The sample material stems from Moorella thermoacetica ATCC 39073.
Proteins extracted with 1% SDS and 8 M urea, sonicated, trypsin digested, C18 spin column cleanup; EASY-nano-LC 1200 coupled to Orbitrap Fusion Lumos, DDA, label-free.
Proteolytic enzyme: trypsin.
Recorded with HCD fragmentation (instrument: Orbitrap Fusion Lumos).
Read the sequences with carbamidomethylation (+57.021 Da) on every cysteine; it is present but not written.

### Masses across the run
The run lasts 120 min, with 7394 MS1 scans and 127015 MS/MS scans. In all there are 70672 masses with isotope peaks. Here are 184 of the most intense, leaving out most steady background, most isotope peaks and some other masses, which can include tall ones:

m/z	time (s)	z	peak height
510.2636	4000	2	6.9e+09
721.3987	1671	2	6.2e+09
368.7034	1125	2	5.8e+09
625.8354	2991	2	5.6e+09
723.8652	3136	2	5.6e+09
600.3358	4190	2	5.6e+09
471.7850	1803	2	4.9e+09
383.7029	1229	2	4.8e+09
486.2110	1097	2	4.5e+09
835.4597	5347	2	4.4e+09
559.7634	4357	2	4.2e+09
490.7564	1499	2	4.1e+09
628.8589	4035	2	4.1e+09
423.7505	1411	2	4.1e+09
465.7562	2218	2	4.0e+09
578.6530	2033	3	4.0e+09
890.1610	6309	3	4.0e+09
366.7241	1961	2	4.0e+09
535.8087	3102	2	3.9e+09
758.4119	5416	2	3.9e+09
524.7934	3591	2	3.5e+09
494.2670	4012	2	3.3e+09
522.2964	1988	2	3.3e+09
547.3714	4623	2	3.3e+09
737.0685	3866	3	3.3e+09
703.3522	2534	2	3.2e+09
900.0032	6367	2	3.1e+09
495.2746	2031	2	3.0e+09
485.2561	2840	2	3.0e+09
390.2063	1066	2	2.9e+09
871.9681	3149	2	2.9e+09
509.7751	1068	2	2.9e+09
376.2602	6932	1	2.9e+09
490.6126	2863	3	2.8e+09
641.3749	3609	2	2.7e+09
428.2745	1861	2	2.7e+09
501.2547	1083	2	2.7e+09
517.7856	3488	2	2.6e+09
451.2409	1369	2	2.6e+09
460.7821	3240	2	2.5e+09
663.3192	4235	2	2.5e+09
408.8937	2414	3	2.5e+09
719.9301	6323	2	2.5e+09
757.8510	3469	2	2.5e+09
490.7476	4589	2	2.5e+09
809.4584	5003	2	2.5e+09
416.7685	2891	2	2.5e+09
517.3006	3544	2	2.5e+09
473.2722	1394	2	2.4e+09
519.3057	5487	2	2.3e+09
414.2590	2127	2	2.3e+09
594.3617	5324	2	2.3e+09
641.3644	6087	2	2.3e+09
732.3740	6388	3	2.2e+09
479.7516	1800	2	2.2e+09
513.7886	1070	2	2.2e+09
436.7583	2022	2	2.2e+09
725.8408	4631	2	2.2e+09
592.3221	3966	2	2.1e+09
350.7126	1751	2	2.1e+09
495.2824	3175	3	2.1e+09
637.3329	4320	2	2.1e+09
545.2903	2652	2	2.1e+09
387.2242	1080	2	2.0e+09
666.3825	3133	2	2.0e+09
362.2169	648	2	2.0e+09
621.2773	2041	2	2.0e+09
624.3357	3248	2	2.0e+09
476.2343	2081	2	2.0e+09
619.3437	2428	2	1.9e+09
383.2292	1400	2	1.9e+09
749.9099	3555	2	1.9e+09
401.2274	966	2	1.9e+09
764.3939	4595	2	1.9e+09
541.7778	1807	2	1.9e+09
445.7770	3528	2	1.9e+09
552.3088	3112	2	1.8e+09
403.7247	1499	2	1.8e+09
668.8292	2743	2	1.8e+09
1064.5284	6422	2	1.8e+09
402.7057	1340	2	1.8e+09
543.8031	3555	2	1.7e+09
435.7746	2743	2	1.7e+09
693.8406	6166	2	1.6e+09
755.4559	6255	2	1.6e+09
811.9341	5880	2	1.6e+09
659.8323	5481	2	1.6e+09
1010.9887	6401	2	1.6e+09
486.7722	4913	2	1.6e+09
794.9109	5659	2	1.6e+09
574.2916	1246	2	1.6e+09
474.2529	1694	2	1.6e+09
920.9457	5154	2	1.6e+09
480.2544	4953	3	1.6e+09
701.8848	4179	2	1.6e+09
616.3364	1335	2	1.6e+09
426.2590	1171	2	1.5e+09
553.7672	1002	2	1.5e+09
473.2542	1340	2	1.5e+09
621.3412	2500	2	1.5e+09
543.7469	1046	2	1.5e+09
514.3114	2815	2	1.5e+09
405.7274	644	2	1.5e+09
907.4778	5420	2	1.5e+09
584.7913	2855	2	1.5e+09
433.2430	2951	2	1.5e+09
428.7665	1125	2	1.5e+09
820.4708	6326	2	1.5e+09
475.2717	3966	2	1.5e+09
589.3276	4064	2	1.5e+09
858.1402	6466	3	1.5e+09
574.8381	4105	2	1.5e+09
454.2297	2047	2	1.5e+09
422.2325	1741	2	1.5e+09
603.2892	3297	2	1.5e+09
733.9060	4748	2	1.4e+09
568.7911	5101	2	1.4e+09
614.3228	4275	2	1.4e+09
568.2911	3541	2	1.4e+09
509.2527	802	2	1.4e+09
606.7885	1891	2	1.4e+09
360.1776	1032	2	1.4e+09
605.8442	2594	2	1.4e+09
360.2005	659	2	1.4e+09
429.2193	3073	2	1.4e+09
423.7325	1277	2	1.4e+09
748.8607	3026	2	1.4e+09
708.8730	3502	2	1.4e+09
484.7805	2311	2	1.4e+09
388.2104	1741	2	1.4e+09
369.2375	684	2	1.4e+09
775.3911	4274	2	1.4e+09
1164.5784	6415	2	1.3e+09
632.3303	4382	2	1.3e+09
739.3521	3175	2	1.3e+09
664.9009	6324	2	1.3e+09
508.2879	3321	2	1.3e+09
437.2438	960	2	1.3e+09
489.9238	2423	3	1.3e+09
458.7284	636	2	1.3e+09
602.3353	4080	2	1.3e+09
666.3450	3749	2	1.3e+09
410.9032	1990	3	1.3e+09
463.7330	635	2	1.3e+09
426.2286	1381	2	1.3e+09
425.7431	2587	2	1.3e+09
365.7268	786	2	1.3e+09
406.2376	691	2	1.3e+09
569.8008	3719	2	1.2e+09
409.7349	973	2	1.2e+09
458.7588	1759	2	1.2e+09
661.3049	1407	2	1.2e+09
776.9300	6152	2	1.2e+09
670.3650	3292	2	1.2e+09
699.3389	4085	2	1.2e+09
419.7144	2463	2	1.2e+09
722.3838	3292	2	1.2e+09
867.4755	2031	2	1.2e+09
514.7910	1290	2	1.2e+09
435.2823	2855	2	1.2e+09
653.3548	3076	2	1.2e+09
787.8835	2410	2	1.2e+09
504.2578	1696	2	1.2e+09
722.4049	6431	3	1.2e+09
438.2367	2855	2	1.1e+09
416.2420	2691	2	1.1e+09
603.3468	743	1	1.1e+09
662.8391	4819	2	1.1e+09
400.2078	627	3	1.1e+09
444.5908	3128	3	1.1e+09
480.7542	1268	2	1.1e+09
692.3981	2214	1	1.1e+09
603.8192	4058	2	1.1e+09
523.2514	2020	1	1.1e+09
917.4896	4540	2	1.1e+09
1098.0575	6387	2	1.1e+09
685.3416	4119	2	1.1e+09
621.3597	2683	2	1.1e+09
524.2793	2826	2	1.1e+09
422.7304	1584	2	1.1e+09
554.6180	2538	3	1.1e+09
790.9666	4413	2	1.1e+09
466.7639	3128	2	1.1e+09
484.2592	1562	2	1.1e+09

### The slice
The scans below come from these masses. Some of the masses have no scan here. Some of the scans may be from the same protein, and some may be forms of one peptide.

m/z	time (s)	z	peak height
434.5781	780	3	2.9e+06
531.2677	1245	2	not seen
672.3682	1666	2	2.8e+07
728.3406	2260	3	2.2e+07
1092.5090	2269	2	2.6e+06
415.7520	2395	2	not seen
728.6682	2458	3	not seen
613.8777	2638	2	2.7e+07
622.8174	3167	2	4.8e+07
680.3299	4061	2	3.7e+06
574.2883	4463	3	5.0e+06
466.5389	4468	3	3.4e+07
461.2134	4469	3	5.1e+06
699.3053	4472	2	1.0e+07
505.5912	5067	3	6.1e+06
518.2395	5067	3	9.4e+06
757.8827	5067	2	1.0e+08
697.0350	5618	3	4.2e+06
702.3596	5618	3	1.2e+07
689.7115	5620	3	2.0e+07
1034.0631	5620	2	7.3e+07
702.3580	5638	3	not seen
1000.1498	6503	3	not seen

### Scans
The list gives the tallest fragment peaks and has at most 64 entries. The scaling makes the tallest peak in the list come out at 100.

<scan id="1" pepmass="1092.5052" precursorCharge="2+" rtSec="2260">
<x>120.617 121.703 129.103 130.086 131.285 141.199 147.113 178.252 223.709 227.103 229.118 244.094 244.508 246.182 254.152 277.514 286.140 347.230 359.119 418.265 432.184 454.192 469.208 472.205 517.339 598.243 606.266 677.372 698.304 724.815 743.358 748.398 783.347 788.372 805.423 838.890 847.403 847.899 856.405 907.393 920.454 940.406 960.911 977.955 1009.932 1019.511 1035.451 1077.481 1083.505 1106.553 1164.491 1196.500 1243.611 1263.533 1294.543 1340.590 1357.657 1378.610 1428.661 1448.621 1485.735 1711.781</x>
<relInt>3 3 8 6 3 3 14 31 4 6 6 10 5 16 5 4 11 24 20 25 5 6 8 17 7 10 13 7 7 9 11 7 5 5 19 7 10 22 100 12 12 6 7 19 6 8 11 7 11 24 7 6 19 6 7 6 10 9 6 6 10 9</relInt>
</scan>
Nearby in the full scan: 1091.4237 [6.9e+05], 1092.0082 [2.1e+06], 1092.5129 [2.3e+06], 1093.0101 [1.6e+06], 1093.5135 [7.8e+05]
Suggested sequence: LDGADPEGANHSVDQCVATVK at M+1, very strong
Source protein: Corrinoid/iron-sulfur protein small subunit (acsD, Q07341)
Identified fragments: y1-H2O 129.10, y1-NH3 130.09, y1 147.11, internal-PE 227.10, b2 229.12, internal-DQ 244.09, y2 246.18, b3 286.14, y3 347.23, internal-DGAD 359.12, y4 418.27, b5-H2O 454.19, internal-PEGAN 469.21, b5 472.21, y5 517.34, internal-PEGANH 606.27, y6 677.37, b7 698.30, y14(2+) 743.36, y7 805.42, y16-H2O(2+) 847.40, y16-NH3(2+) 847.90, y16(2+) 856.41, y8 920.45, b10 940.41, b19-NH3(2+) 960.91, y19(2+) 977.96, b20-H2O(2+) 1009.93, y9 1019.51, y20(2+) 1035.45, b11 1077.48, precursor-NH3(2+) 1083.51, y10 1106.55, b12 1164.49, y11 1243.61, y12 1357.66, b14 1378.61, y14 1485.74, y16 1711.78

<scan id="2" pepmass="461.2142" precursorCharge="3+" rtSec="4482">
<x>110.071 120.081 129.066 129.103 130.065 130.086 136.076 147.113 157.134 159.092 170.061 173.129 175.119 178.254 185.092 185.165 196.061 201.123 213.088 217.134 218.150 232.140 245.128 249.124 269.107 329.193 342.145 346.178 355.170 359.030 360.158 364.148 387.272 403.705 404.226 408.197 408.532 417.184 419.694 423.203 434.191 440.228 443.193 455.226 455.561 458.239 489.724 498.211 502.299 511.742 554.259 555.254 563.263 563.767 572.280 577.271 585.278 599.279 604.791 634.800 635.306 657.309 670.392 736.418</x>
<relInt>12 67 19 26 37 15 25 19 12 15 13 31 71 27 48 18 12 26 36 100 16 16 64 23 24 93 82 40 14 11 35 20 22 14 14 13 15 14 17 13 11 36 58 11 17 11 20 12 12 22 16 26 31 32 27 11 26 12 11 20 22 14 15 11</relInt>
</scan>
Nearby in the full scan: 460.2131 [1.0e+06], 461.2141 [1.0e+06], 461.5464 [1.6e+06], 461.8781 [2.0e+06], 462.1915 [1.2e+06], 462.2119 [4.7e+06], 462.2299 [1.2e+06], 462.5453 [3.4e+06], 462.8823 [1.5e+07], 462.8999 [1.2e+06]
Suggested sequence: DPFTDVINEPGR plus a sodium ion in place of a proton (+21.982 Da), site not determined, strong
Source protein: Corrinoid/iron-sulfur protein small subunit (acsD, Q07341)
Identified fragments: F immonium 120.08, y1 175.12, a2 185.09, b2 213.09, internal-PF-CO 217.13, y2 232.14, internal-PF 245.13, internal-FT 249.12, y3 329.19, b3-H2O 342.15, internal-PFT 346.18, b3 360.16, y4-H2O 440.23, b4-H2O 443.19, y4 458.24, y9(2+) 511.74, y5-NH3 555.25, y5 572.28, y10(2+) 585.28

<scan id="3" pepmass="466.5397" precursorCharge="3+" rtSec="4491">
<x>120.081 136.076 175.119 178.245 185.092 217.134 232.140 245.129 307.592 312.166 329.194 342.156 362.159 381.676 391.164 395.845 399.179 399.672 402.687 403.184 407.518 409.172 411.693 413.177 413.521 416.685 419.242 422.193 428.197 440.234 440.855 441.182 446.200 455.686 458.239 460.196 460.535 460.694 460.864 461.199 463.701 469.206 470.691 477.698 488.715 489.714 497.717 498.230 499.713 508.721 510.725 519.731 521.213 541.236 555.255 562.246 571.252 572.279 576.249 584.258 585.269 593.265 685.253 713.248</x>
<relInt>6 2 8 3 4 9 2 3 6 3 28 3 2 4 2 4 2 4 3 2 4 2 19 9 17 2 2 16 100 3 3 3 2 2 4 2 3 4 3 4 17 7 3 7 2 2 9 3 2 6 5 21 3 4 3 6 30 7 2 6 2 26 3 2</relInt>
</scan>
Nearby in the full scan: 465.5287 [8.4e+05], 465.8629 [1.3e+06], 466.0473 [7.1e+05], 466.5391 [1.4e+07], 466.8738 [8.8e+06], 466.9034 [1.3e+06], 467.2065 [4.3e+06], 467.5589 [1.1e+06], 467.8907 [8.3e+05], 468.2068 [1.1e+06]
Relative to scan 2, the neutral mass is about 15.98 Da heavier. Shared peaks include scan 2's y1, y2, y3, y4 and y5. Moved by the same mass, divided by the ion's charge: that scan's y9(2+) to 519.73, y10(2+) to 593.27.
Suggested sequence: DPFTDVINEPGR with a calcium ion in place of two protons (+37.947 Da); the site is not settled, strong
Source protein: Corrinoid/iron-sulfur protein small subunit (acsD, Q07341)
Identified fragments: F immonium 120.08, y1 175.12, a2 185.09, y2 232.14, y3-NH3 312.17, y3 329.19, y10(3+) 395.85, y11(3+) 428.20, y4 458.24, precursor-H2O(3+) 460.54, y8-NH3(2+) 460.69, precursor-NH3(3+) 460.86, b4 461.20, y8(2+) 469.21, y9-H2O(2+) 510.73, y9(2+) 519.73, y5-NH3 555.26, y5 572.28, y10-H2O(2+) 584.26, y10(2+) 593.27, a6 685.25, b6 713.25

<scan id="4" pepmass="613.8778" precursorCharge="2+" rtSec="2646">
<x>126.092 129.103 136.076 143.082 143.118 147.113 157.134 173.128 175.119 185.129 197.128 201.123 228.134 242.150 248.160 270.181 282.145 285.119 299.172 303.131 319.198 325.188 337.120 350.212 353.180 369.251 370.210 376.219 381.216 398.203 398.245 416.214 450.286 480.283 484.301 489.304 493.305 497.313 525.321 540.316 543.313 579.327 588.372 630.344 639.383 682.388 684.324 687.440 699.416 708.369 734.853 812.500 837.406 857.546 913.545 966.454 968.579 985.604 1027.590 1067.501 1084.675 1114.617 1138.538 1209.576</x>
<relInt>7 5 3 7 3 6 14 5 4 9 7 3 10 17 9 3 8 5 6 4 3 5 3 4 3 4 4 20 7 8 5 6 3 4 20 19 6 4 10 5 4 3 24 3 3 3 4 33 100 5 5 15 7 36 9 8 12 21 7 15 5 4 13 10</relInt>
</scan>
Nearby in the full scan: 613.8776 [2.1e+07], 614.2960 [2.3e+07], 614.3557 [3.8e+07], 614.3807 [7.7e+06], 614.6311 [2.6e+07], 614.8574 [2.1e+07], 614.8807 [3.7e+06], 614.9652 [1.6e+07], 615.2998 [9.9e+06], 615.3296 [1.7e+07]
Suggested sequence: AAVQK(+42.01)VVLGATK, strong
Source protein: Corrinoid/iron-sulfur protein small subunit (acsD, Q07341)
Identified fragments: K(ac)-NH3 immonium 126.09, y1-H2O 129.10, b2 143.08, K(ac) immonium 143.12, y1 147.11, internal-VQ 228.13, b3 242.15, y2 248.16, internal-K(+42.01)V 270.18, internal-QK(+42.01) 299.17, y3 319.20, b4-NH3 353.18, internal-K(+42.01)VV 369.25, b4 370.21, y4 376.22, y9-H2O(2+) 484.30, y5 489.30, y9(2+) 493.31, b5 540.32, y6 588.37, b6 639.38, y7 687.44, y8 857.55, y9-NH3 968.58, y9 985.60, y10 1084.68

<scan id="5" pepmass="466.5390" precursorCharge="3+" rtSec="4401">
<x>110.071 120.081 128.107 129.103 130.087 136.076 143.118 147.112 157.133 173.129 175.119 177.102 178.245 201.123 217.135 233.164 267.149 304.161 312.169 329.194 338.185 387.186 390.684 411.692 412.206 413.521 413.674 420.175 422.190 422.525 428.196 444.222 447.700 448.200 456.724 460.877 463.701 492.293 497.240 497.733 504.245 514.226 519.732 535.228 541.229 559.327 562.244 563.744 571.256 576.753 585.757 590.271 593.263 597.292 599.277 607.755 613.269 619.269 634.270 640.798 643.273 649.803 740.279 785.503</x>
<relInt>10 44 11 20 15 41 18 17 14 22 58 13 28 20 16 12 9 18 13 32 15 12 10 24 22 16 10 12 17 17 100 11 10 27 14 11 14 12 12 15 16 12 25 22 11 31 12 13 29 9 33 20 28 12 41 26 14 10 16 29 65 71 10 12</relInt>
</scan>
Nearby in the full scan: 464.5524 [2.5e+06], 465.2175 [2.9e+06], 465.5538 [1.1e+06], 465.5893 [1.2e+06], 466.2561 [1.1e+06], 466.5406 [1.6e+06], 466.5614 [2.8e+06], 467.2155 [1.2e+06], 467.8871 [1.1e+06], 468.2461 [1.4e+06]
Suggested sequence: no confident match

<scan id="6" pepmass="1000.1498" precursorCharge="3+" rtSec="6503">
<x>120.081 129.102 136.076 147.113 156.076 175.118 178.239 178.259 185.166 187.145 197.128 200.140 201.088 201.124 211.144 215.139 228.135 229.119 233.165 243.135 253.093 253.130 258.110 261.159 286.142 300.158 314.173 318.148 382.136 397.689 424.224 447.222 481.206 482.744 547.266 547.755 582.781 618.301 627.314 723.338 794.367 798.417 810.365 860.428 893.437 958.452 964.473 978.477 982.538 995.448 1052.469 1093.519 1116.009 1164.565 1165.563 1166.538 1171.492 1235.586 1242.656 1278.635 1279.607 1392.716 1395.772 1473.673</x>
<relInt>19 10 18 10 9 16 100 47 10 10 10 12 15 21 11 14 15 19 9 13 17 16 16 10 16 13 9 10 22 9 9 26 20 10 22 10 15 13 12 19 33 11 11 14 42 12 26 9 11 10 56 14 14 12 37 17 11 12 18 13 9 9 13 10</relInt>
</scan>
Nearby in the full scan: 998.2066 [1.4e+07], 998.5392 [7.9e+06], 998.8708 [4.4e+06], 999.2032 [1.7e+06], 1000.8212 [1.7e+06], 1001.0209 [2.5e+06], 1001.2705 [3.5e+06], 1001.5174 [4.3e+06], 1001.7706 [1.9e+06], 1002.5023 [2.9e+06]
Suggested sequence: DHEVLEAVAEAAAGEN(+0.98)LLLGNAEQENYK, weak / DHEVLEAVAEAAAGENLLLGNAEQENYK at M+1, weak
Source protein: Corrinoid/iron-sulfur protein small subunit (acsD, Q07341)
Identified fragments under the best match: y1-H2O 129.10, Y immonium 136.08, y1 147.11, internal-EA 201.09, internal-EV-CO 201.12, internal-LE-CO 215.14, internal-EV 229.12, internal-LE 243.14, b2 253.09, internal-EQ 258.11, internal-EAV 300.16, internal-LEA 314.17, b3 382.14, b7(2+) 397.69, y3 424.22, b8(2+) 447.22, b4 481.21, b9(2+) 482.74, b10(2+) 547.27, b11(2+) 582.78, b12(2+) 618.30, b6 723.34, b7 794.37, y6 810.37, b8 893.44, b9 964.47, y8 995.45, y9 1052.47, b10 1093.52, b11 1164.57, y10 1165.56, b12 1235.59, y11 1278.64, b25-NH3(2+) 1279.61

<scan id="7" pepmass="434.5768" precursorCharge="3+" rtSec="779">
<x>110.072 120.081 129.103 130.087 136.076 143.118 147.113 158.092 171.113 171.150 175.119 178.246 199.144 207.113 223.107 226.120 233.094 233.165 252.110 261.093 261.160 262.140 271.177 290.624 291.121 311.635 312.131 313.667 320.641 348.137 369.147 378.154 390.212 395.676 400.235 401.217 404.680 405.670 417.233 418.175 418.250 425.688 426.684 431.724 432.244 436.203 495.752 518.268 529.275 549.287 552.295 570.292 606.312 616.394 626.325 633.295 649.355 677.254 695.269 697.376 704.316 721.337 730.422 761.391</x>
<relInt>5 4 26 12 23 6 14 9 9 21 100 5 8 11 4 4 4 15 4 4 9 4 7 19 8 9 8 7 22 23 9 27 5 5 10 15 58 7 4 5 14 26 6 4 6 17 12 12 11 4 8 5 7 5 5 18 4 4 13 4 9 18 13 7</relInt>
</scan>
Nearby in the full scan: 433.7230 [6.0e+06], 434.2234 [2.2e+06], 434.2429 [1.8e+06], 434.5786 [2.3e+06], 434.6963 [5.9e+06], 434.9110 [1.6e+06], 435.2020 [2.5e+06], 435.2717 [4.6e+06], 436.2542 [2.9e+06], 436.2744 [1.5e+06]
Suggested sequence: VVLGATKDQGGTR, very strong
Source protein: Corrinoid/iron-sulfur protein small subunit (acsD, Q07341)
Identified fragments: y1-NH3 158.09, a2 171.15, y1 175.12, b2 199.14, y4 390.21, y8(2+) 431.72, y10(2+) 495.75, y5 518.27, y11(2+) 552.30, y6 633.30, y7 761.39

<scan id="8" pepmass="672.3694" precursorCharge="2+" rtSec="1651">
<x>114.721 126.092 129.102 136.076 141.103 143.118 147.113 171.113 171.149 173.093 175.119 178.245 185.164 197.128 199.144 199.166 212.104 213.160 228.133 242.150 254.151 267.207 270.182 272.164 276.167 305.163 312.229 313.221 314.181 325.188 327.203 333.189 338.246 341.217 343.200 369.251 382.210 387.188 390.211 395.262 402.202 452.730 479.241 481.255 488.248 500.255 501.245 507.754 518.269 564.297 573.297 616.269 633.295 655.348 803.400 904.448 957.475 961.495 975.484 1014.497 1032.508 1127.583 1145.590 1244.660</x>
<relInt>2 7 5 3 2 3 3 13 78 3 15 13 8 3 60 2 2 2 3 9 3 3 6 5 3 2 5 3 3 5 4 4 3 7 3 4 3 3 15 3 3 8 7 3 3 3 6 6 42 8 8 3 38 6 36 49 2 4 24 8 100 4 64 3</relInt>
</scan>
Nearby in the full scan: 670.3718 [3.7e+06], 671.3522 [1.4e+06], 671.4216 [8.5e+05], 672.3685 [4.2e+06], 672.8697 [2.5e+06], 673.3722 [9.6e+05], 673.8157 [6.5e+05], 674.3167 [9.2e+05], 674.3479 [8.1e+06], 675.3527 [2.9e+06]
Compared with scan 7, this peptide measures about 42.02 Da heavier. Shared peaks include that scan's b2, y1, y4, y5 and y6. Moved by the same mass, divided by the ion's charge: that scan's y7 to 803.40, y8(2+) to 452.73, y11(2+) to 573.30.
Suggested sequence: VVLGATK(+42.01)DQGGTR, strong
Source protein: Corrinoid/iron-sulfur protein small subunit (acsD, Q07341)
Identified fragments: K(ac)-NH3 immonium 126.09, K(ac) immonium 143.12, internal-LG 171.11, a2 171.15, internal-AT 173.09, y1 175.12, internal-VL-CO 185.16, b2 199.14, internal-VL 213.16, internal-LGA 242.15, internal-VLG 270.18, y2 276.17, b3 312.23, internal-ATK(+42.01)-H2O 325.19, y3 333.19, internal-VLGA 341.22, internal-ATK(+42.01) 343.20, b4 369.25, internal-TK(+42.01)D 387.19, y4 390.21, y7(2+) 402.20, y8(2+) 452.73, y9-H2O(2+) 479.24, y9(2+) 488.25, y5-H2O 500.26, y5-NH3 501.25, y10-H2O(2+) 507.75, y5 518.27, y11-H2O(2+) 564.30, y11(2+) 573.30, y6-NH3 616.27, y6 633.30, y7 803.40, y8 904.45, y9-H2O 957.48, y9 975.48, y10-H2O 1014.50, y10 1032.51, y11-H2O 1127.58, y11 1145.59, y12 1244.66

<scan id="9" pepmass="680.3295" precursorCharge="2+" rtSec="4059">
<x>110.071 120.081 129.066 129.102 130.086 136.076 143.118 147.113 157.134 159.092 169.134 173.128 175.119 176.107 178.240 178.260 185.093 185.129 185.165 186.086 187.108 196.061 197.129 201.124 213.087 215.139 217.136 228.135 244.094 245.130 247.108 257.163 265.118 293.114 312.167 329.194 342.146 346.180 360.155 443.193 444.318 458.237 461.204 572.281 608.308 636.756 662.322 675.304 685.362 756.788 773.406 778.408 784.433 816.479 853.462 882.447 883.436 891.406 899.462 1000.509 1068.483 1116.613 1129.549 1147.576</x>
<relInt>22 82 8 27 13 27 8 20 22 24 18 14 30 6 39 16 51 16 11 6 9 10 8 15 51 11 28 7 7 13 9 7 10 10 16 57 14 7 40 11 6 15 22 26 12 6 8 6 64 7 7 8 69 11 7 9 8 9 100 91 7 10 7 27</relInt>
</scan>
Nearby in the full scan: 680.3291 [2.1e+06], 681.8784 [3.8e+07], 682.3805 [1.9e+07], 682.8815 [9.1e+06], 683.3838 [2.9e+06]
Relative to scan 2, the neutral mass is about 21.98 Da lighter. The peaks in common include that scan's b2, b3, y1, y3, y4 and y5.
Suggested sequence: DPFTDVINEPGR, very strong
Source protein: Corrinoid/iron-sulfur protein small subunit (acsD, Q07341)
Identified fragments: F immonium 120.08, y1 175.12, a2 185.09, b2 213.09, internal-PF-CO 217.14, internal-IN 228.14, internal-NE 244.09, internal-PF 245.13, y3-NH3 312.17, y3 329.19, b3-H2O 342.15, b3 360.16, b4-H2O 443.19, y4 458.24, b4 461.20, y5 572.28, b6 675.30, y6 685.36, y7 784.43, y8 899.46, y9 1000.51, y10 1147.58

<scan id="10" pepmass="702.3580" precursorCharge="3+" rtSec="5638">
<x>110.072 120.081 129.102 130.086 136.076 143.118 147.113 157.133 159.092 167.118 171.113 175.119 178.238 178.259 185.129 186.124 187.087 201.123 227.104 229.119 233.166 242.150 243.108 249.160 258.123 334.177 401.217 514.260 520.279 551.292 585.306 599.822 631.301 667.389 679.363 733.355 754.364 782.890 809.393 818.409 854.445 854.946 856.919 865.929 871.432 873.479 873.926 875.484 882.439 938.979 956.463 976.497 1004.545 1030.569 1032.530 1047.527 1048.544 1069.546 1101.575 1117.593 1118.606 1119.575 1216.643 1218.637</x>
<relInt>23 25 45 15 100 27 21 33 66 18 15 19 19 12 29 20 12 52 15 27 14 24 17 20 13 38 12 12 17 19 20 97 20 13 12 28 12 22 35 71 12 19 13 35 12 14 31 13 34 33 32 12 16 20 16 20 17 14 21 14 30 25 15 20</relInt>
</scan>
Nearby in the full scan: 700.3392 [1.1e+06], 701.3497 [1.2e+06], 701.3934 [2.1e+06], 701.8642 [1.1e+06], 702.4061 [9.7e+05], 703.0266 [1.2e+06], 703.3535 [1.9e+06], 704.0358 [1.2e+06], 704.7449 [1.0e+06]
Suggested sequence: not identified

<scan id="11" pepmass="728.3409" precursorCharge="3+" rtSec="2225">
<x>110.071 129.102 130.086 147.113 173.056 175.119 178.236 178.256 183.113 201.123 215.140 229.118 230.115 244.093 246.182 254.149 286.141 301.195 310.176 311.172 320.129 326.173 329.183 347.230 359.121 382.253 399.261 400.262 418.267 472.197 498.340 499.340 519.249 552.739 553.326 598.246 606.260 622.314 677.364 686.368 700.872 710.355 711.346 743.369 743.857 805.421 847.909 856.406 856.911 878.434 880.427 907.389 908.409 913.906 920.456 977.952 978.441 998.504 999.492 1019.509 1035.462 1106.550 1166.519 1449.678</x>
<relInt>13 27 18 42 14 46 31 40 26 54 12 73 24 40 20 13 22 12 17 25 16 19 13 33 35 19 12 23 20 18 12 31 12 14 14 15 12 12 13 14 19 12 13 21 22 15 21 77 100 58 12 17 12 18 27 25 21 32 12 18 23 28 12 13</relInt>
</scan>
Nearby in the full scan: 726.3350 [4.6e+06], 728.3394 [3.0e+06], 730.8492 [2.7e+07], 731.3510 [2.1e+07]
Suggested sequence: LDGADPEGANHSVDQCVATVK, very strong
Source protein: Corrinoid/iron-sulfur protein small subunit (acsD, Q07341)
Identified fragments: H immonium 110.07, y1-H2O 129.10, y1-NH3 130.09, y1 147.11, internal-DG 173.06, a2 201.12, b2 229.12, internal-DQ 244.09, y2 246.18, b3 286.14, y3 347.23, internal-DGAD 359.12, y4-H2O 400.26, y4 418.27, b5 472.20, internal-PEGANH 606.26, y11(2+) 622.31, y6 677.36, y14(2+) 743.37, y7 805.42, y16(2+) 856.41, y16(2+)+i 856.91, y8 920.46, y19(2+) 977.95, y9 1019.51, y20(2+) 1035.46, y10 1106.55

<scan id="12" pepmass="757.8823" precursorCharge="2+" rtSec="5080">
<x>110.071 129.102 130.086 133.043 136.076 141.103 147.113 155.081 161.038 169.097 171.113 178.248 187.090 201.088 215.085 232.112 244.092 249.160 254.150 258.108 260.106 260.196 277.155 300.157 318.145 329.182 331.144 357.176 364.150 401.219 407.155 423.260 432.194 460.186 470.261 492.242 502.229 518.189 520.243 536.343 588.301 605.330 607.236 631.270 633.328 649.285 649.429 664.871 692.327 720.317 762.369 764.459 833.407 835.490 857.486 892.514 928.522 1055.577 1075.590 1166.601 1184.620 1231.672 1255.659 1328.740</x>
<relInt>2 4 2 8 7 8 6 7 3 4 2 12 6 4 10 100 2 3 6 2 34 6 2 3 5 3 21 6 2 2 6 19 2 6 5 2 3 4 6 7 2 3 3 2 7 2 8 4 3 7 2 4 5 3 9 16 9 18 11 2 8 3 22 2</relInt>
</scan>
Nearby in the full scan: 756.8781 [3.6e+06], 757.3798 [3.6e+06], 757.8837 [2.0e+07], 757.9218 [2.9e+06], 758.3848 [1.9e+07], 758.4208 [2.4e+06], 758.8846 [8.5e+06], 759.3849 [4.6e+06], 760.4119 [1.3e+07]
Suggested sequence: CVAEYGADLIYLK, very strong
Source protein: Corrinoid/iron-sulfur protein small subunit (acsD, Q07341)
Identified fragments: y1-H2O 129.10, y1-NH3 130.09, a1 133.04, Y immonium 136.08, y1 147.11, internal-VA 171.11, internal-AE 201.09, a2 232.11, internal-GAD 244.09, internal-IY-CO 249.16, b2 260.11, y2 260.20, internal-IY 277.16, internal-VAE 300.16, b3 331.14, internal-GADL 357.18, internal-AEY 364.15, internal-YGAD 407.16, y3 423.26, a4 432.19, b4 460.19, y4 536.34, y5 649.43, y6 764.46, y7 835.49, y8 892.51, y9 1055.58, y10-H2O 1166.60, y10 1184.62, y11 1255.66

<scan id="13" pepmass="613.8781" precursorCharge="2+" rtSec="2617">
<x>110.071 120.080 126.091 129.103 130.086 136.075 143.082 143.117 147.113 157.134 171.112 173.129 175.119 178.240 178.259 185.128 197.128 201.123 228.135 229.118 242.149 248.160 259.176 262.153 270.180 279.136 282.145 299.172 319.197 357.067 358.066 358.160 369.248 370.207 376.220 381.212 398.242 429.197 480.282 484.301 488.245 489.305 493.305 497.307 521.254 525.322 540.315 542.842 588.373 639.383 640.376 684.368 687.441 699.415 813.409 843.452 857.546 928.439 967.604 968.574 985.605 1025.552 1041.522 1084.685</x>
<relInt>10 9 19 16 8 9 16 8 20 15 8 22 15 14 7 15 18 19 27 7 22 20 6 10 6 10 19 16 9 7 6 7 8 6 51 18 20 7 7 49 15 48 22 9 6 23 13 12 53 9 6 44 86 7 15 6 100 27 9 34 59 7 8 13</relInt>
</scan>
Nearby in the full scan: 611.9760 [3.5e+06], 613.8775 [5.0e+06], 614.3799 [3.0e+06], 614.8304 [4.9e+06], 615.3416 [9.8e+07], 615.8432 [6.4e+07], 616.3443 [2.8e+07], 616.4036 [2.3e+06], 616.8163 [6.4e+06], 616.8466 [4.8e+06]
The same precursor as scan 4 and at about the same time. The peaks in common include scan 4's y3, y4, y5, y6, y7, y8, y9 and y9(2+).
Suggested sequence: AAVQK(+42.01)VVLGATK, strong
Source protein: Corrinoid/iron-sulfur protein small subunit (acsD, Q07341)
Identified fragments: K(ac)-NH3 immonium 126.09, y1-H2O 129.10, y1-NH3 130.09, b2 143.08, K(ac) immonium 143.12, y1 147.11, internal-AV 171.11, internal-VQ 228.14, b3 242.15, y2 248.16, internal-K(+42.01)V 270.18, internal-QK(+42.01) 299.17, y3 319.20, internal-K(+42.01)VV 369.25, b4 370.21, y4 376.22, internal-VQK(+42.01) 398.24, y9-H2O(2+) 484.30, y5 489.31, y9(2+) 493.31, internal-VQK(+42.01)V 497.31, b5 540.32, y10(2+) 542.84, y6 588.37, b6 639.38, y7 687.44, y8 857.55, y9-H2O 967.60, y9-NH3 968.57, y9 985.61

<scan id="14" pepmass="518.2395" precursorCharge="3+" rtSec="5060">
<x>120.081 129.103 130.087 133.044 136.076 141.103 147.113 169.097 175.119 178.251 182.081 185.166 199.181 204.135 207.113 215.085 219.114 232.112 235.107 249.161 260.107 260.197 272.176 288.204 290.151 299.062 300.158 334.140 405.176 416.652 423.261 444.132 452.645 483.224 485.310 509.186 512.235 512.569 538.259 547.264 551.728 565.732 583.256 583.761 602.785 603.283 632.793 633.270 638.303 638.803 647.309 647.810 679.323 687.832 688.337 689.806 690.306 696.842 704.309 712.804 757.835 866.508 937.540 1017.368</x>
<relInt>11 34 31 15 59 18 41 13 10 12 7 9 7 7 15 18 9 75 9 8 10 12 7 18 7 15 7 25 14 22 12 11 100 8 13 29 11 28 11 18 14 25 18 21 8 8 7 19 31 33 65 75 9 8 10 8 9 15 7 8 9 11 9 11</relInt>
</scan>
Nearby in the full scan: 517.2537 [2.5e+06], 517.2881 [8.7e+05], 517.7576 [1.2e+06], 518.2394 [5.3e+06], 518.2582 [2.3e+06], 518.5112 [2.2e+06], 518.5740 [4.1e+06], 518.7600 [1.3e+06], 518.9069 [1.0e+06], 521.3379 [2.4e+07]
Compared with scan 12, this peptide measures about 37.95 Da heavier. Shared peaks include that scan's b2, y1, y2 and y3.
Suggested sequence: CVAEYGADLIYLK and a calcium ion in place of two protons (+37.947 Da), position not fixed by the fragments, strong
Source protein: Corrinoid/iron-sulfur protein small subunit (acsD, Q07341)
Identified fragments: y1-H2O 129.10, y1-NH3 130.09, a1 133.04, Y immonium 136.08, y1 147.11, a2 232.11, b2 260.11, y2 260.20, internal-VAE 300.16, y3 423.26, precursor-H2O(3+) 512.24, precursor-NH3(3+) 512.57, y9-H2O(2+) 538.26, y9(2+) 547.26, y10-H2O(2+) 602.79, y10-NH3(2+) 603.28, y11-H2O(2+) 638.30, y11-H2O(2+)+i 638.80, y11(2+) 647.31, y11(2+)+i 647.81, y12-H2O(2+) 687.83, y12-NH3(2+) 688.34, y12(2+) 696.84, b9 1017.37

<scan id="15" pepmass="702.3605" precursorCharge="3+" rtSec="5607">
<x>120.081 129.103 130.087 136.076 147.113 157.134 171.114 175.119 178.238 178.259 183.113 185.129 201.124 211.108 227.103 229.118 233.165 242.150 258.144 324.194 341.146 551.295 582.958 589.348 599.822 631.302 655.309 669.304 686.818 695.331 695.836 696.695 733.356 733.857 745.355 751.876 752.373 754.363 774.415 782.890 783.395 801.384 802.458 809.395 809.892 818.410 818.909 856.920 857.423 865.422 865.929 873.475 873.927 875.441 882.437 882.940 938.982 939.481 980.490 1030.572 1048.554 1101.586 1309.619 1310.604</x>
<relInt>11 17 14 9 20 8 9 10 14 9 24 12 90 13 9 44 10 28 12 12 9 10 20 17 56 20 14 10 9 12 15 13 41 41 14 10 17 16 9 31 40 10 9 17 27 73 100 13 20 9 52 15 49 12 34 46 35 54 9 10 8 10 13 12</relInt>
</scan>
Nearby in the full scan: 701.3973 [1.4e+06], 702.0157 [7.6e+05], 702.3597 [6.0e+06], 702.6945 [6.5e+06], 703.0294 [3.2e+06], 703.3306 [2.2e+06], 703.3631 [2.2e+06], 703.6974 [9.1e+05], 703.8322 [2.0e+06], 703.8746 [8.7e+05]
Suggested sequence: EVLQAVGVPLVVVGCGDVEK with a calcium ion in place of two protons (+37.947 Da); the site is not settled, weak
Source protein: Corrinoid/iron-sulfur protein small subunit (acsD, Q07341), if the peptide is right
Identified fragments: y1-H2O 129.10, y1-NH3 130.09, y1 147.11, a2 201.12, b2-H2O 211.11, b2 229.12, y2-H2O 258.14, b3-H2O 324.19, y12(2+) 655.31, y13-H2O(2+) 695.84, y14(2+) 733.36, y14(2+)+i 733.86, y15(2+) 782.89, y15(2+)+i 783.40, y16-NH3(2+) 809.89, y16(2+) 818.41, y16(2+)+i 818.91, y17-NH3(2+) 873.93, y17(2+) 882.44, y17(2+)+i 882.94, y18(2+) 938.98, y18(2+)+i 939.48, y12 1309.62

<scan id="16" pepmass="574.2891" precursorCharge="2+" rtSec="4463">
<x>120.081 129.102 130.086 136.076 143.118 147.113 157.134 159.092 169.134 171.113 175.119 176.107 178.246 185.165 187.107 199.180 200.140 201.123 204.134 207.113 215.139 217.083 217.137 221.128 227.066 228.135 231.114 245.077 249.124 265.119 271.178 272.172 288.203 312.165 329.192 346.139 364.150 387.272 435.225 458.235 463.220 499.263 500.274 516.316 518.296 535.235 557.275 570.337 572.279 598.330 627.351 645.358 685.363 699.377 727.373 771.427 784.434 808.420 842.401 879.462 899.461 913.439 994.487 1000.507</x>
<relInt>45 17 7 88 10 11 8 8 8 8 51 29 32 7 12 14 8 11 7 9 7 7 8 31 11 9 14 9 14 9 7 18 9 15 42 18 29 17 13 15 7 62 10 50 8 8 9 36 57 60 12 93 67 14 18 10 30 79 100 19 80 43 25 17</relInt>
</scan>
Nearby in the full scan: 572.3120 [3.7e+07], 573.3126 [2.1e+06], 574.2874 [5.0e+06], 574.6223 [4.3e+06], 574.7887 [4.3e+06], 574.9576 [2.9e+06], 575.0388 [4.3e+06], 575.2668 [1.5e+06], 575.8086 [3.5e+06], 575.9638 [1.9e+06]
Compared with scan 9, this peptide measures about 212.08 Da lighter. Recurring here: that scan's y1, y3, y4, y5, y6, y7, y8 and y9. Moved by the same mass: scan 9's b4 to 249.12 (b2 here), b6 to 463.22 (b4 here).
Suggested sequence: FTDVINEPGR, very strong
Source protein: Corrinoid/iron-sulfur protein small subunit (acsD, Q07341)
Identified fragments: F immonium 120.08, y1 175.12, a2 221.13, b2-H2O 231.11, b2 249.12, y3-NH3 312.17, y3 329.19, b3-H2O 346.14, b3 364.15, a4 435.23, y4 458.24, b4 463.22, y5 572.28, y6 685.36, y7 784.43, y8 899.46, y9 1000.51

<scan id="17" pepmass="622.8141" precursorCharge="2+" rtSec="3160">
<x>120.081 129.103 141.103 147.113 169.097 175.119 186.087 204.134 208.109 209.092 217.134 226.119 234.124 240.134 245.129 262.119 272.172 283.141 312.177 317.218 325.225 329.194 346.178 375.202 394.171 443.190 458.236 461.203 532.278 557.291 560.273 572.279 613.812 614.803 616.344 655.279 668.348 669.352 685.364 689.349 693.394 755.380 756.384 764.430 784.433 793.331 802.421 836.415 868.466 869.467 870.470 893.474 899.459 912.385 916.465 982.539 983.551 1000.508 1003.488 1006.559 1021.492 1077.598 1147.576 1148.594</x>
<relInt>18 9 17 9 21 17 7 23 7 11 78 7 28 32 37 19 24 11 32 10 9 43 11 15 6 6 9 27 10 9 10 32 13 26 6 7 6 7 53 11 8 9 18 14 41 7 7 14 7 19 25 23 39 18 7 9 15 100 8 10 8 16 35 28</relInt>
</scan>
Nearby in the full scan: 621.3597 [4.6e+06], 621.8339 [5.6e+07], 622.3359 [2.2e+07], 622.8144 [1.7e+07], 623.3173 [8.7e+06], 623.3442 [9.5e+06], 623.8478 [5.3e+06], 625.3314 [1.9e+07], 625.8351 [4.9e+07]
Relative to scan 16, the neutral mass is about 97.05 Da heavier. The peaks in common include that scan's y1, y3, y4, y5, y6, y7, y8 and y9. Shifted by that mass: scan 16's b2 to 346.18 (b3 here), b3 to 461.20 (b4 here), b4 to 560.27 (b5 here).
Suggested sequence: PFTDVINEPGR, very strong
Source protein: Corrinoid/iron-sulfur protein small subunit (acsD, Q07341)
Identified fragments: F immonium 120.08, y1 175.12, a2 217.13, b2 245.13, y3 329.19, b3 346.18, b4-H2O 443.19, y4 458.24, b4 461.20, a5 532.28, b5 560.27, y5 572.28, precursor-H2O(2+) 613.81, y6 685.36, y7 784.43, y8 899.46, y9 1000.51, y10 1147.58

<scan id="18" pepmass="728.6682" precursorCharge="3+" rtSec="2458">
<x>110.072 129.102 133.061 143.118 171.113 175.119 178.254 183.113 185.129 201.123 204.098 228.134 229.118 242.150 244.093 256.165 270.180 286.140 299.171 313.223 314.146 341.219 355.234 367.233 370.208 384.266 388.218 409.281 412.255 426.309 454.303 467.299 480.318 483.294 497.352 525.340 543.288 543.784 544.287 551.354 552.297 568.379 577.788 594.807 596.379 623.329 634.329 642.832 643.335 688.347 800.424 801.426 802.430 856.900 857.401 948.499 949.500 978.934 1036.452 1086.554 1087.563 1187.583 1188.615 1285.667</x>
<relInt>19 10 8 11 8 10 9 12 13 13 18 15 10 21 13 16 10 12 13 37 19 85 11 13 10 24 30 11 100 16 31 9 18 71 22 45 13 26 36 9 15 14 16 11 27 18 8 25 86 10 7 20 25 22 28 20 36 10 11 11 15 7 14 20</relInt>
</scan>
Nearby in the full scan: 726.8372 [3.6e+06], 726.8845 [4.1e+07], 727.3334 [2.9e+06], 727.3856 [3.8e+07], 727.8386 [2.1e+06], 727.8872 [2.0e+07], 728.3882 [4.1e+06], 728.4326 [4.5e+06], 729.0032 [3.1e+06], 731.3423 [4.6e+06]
Suggested sequence: unidentified

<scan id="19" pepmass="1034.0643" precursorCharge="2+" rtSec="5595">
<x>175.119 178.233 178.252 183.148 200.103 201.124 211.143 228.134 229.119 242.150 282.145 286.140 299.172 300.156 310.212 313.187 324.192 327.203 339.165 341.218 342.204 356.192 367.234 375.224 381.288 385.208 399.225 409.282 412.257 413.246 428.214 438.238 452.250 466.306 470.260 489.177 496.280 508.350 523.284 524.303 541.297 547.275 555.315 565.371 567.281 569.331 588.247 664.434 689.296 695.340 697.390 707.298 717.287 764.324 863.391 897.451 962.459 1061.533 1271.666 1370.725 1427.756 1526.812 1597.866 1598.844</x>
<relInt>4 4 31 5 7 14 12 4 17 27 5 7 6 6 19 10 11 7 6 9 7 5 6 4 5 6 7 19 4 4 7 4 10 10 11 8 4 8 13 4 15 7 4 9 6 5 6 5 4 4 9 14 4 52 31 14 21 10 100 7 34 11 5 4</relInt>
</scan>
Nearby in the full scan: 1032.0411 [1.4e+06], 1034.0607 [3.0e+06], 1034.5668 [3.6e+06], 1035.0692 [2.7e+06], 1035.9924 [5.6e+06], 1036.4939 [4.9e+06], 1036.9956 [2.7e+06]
Suggested sequence: EVLQAVGVPLVVVGCGDVEK, very strong
Source protein: Corrinoid/iron-sulfur protein small subunit (acsD, Q07341)
Identified fragments: internal-PL-CO 183.15, internal-QA 200.10, a2 201.12, internal-PL 211.14, internal-AVG 228.13, b2 229.12, internal-LQ 242.15, internal-QAV 299.17, internal-VPL 310.21, internal-LQA 313.19, b3-H2O 324.19, internal-AVGV 327.20, internal-VLQ 341.22, b3 342.20, internal-QAVG 356.19, internal-GVPL 367.23, y3 375.22, internal-VPLV 409.28, internal-VLQA 412.26, b4-H2O 452.25, b4 470.26, internal-PLVVV 508.35, b5-H2O 523.28, b5 541.30, y5 547.28, internal-PLVVVG 565.37, y6-H2O 689.30, b7 697.39, y6 707.30, y7 764.32, y8 863.39, y9 962.46, y10 1061.53, y12 1271.67, y13 1370.73, y14 1427.76, y15 1526.81, y16 1597.87

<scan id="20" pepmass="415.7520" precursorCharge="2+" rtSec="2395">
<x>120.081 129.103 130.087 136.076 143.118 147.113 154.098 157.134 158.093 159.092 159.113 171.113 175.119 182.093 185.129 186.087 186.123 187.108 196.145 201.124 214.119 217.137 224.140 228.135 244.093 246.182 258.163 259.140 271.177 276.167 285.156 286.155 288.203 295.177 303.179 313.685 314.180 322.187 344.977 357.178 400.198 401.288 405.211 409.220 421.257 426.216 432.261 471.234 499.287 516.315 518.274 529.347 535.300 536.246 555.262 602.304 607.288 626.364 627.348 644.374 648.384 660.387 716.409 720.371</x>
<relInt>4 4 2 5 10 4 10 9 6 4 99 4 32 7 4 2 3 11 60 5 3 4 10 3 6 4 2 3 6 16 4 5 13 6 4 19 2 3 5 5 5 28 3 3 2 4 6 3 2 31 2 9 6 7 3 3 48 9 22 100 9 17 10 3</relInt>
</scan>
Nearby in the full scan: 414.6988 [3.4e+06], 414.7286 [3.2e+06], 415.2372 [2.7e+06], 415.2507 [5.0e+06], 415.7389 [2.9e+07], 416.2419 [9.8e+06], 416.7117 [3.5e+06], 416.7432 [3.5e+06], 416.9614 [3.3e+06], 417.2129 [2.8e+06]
Suggested sequence: MAVQILR, moderate
Source protein: Corrinoid/iron-sulfur protein small subunit (acsD, Q07341), if the peptide is right
Identified fragments: y1-NH3 158.09, y1 175.12, y2-NH3 271.18, y2 288.20, y3 401.29, y4 529.35

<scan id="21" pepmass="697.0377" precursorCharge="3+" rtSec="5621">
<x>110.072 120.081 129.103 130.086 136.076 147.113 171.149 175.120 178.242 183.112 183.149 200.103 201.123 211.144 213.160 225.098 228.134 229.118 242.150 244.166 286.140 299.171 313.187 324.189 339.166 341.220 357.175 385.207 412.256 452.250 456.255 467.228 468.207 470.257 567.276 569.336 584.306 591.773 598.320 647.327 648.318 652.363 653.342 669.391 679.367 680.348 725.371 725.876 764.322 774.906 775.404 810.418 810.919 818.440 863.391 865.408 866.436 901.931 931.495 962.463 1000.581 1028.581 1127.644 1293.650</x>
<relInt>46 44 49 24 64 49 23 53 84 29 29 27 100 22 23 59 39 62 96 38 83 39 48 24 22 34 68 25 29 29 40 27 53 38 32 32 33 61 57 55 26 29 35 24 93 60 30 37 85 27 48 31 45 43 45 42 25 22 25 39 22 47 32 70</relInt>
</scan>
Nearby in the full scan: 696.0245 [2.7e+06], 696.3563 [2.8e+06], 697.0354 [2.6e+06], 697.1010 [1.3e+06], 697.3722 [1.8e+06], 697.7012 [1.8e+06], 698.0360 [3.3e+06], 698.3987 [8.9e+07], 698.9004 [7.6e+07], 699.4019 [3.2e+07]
Suggested sequence: no peptide assigned

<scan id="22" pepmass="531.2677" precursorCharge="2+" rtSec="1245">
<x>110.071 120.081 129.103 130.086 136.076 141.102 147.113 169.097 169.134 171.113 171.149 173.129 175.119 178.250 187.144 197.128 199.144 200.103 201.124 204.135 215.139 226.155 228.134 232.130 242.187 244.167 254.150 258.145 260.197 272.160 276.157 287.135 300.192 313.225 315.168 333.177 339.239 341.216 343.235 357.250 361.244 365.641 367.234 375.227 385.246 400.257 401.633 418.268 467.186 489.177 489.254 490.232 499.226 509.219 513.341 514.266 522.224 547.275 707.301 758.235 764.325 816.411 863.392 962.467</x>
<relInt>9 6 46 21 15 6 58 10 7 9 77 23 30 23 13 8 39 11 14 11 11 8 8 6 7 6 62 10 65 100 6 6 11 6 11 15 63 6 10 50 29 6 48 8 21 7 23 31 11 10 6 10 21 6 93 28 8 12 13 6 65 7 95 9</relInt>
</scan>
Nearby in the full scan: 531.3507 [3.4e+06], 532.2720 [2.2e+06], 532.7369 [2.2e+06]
Compared with scan 19, this peptide measures about 1005.59 Da lighter. Shared peaks include scan 19's y3, y5, y6, y7, y8 and y9.
Suggested sequence: VVVGCGDVEK, very strong
Source protein: Corrinoid/iron-sulfur protein small subunit (acsD, Q07341)
Identified fragments: y1-H2O 129.10, y1-NH3 130.09, y1 147.11, a2 171.15, b2 199.14, y2-H2O 258.15, y2 276.16, y3 375.23, y5 547.28, y6 707.30, y7 764.33, y8 863.39, y9 962.47

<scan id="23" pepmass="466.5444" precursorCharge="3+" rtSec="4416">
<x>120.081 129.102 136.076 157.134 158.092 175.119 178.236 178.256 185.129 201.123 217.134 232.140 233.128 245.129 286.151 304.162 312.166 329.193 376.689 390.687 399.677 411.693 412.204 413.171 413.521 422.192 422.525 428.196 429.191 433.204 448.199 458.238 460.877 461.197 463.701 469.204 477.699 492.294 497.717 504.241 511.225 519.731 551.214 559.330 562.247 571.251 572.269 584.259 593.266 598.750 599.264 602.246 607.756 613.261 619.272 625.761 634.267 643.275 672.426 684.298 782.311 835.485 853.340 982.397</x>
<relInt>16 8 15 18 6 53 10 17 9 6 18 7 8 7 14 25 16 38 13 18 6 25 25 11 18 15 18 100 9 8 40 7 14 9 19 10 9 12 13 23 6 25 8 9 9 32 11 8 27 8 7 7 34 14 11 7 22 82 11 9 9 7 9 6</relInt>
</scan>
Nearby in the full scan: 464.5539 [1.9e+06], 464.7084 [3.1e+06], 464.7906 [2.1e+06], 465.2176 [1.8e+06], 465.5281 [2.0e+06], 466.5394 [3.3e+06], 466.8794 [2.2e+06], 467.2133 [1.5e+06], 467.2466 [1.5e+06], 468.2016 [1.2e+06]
Relative to scan 9, this peptide measures about 37.97 Da heavier. Shared peaks include that scan's b4, y1, y3, y4 and y5.
Suggested sequence: DPFTDVINEPGR and a potassium ion in place of a proton (+37.956 Da), position not fixed by the fragments, strong
Source protein: Corrinoid/iron-sulfur protein small subunit (acsD, Q07341)
Identified fragments: F immonium 120.08, y1-NH3 158.09, y1 175.12, y2 232.14, y3-NH3 312.17, y3 329.19, y11(3+) 428.20, a4 433.20, y4 458.24, b4 461.20, y8(2+) 469.20, y9-NH3(2+) 511.23, y9(2+) 519.73, y5 572.27, y10-H2O(2+) 584.26, y10(2+) 593.27

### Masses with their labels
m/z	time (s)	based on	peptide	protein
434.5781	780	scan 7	VVLGATKDQGGTR	acsD
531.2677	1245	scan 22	VVVGCGDVEK	acsD
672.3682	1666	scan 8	VVLGATK(+42.01)DQGGTR	acsD
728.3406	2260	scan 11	LDGADPEGANHSVDQCVATVK	acsD
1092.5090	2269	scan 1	LDGADPEGANHSVDQCVATVK at M+1	acsD
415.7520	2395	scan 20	MAVQILR (uncertain)	acsD, if the peptide is right
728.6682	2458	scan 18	unlabelled	-
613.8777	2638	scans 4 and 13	AAVQK(+42.01)VVLGATK	acsD
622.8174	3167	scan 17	PFTDVINEPGR	acsD
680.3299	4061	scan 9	DPFTDVINEPGR	acsD
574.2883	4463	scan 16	FTDVINEPGR	acsD
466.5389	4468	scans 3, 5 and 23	DPFTDVINEPGR with a calcium ion in place of two protons (+37.947 Da) (unlocalised)	acsD
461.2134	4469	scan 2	DPFTDVINEPGR with a sodium ion in place of a proton (+21.982 Da) (unlocalised)	acsD
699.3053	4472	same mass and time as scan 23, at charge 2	DPFTDVINEPGR + a potassium ion in place of a proton (+37.956 Da) (site open)	acsD
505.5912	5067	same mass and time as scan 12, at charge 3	CVAEYGADLIYLK	acsD
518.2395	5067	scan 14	CVAEYGADLIYLK + a calcium ion in place of two protons (+37.947 Da) (site open)	acsD
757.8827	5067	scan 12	CVAEYGADLIYLK	acsD
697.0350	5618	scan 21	unlabelled	-
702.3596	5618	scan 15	EVLQAVGVPLVVVGCGDVEK plus a calcium ion in place of two protons (+37.947 Da), site not determined (only a guess)	acsD, if the peptide is right
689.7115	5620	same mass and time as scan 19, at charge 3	EVLQAVGVPLVVVGCGDVEK	acsD
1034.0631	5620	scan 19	EVLQAVGVPLVVVGCGDVEK	acsD
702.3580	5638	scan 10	unlabelled	-
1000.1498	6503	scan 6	DHEVLEAVAEAAAGEN(+0.98)LLLGNAEQENYK (modification uncertain)	acsD

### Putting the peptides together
- Scans 1, 2, 3, 4, 6, 7, 8, 9, 11, 12, 13, 14, 16, 17, 19, 22 and 23: 10 peptides of Corrinoid/iron-sulfur protein small subunit (acsD, Q07341). These scans cover residues 12-29, 73-84 and 89-170 of its 323 residues. Scans 15 and 20 may belong here too.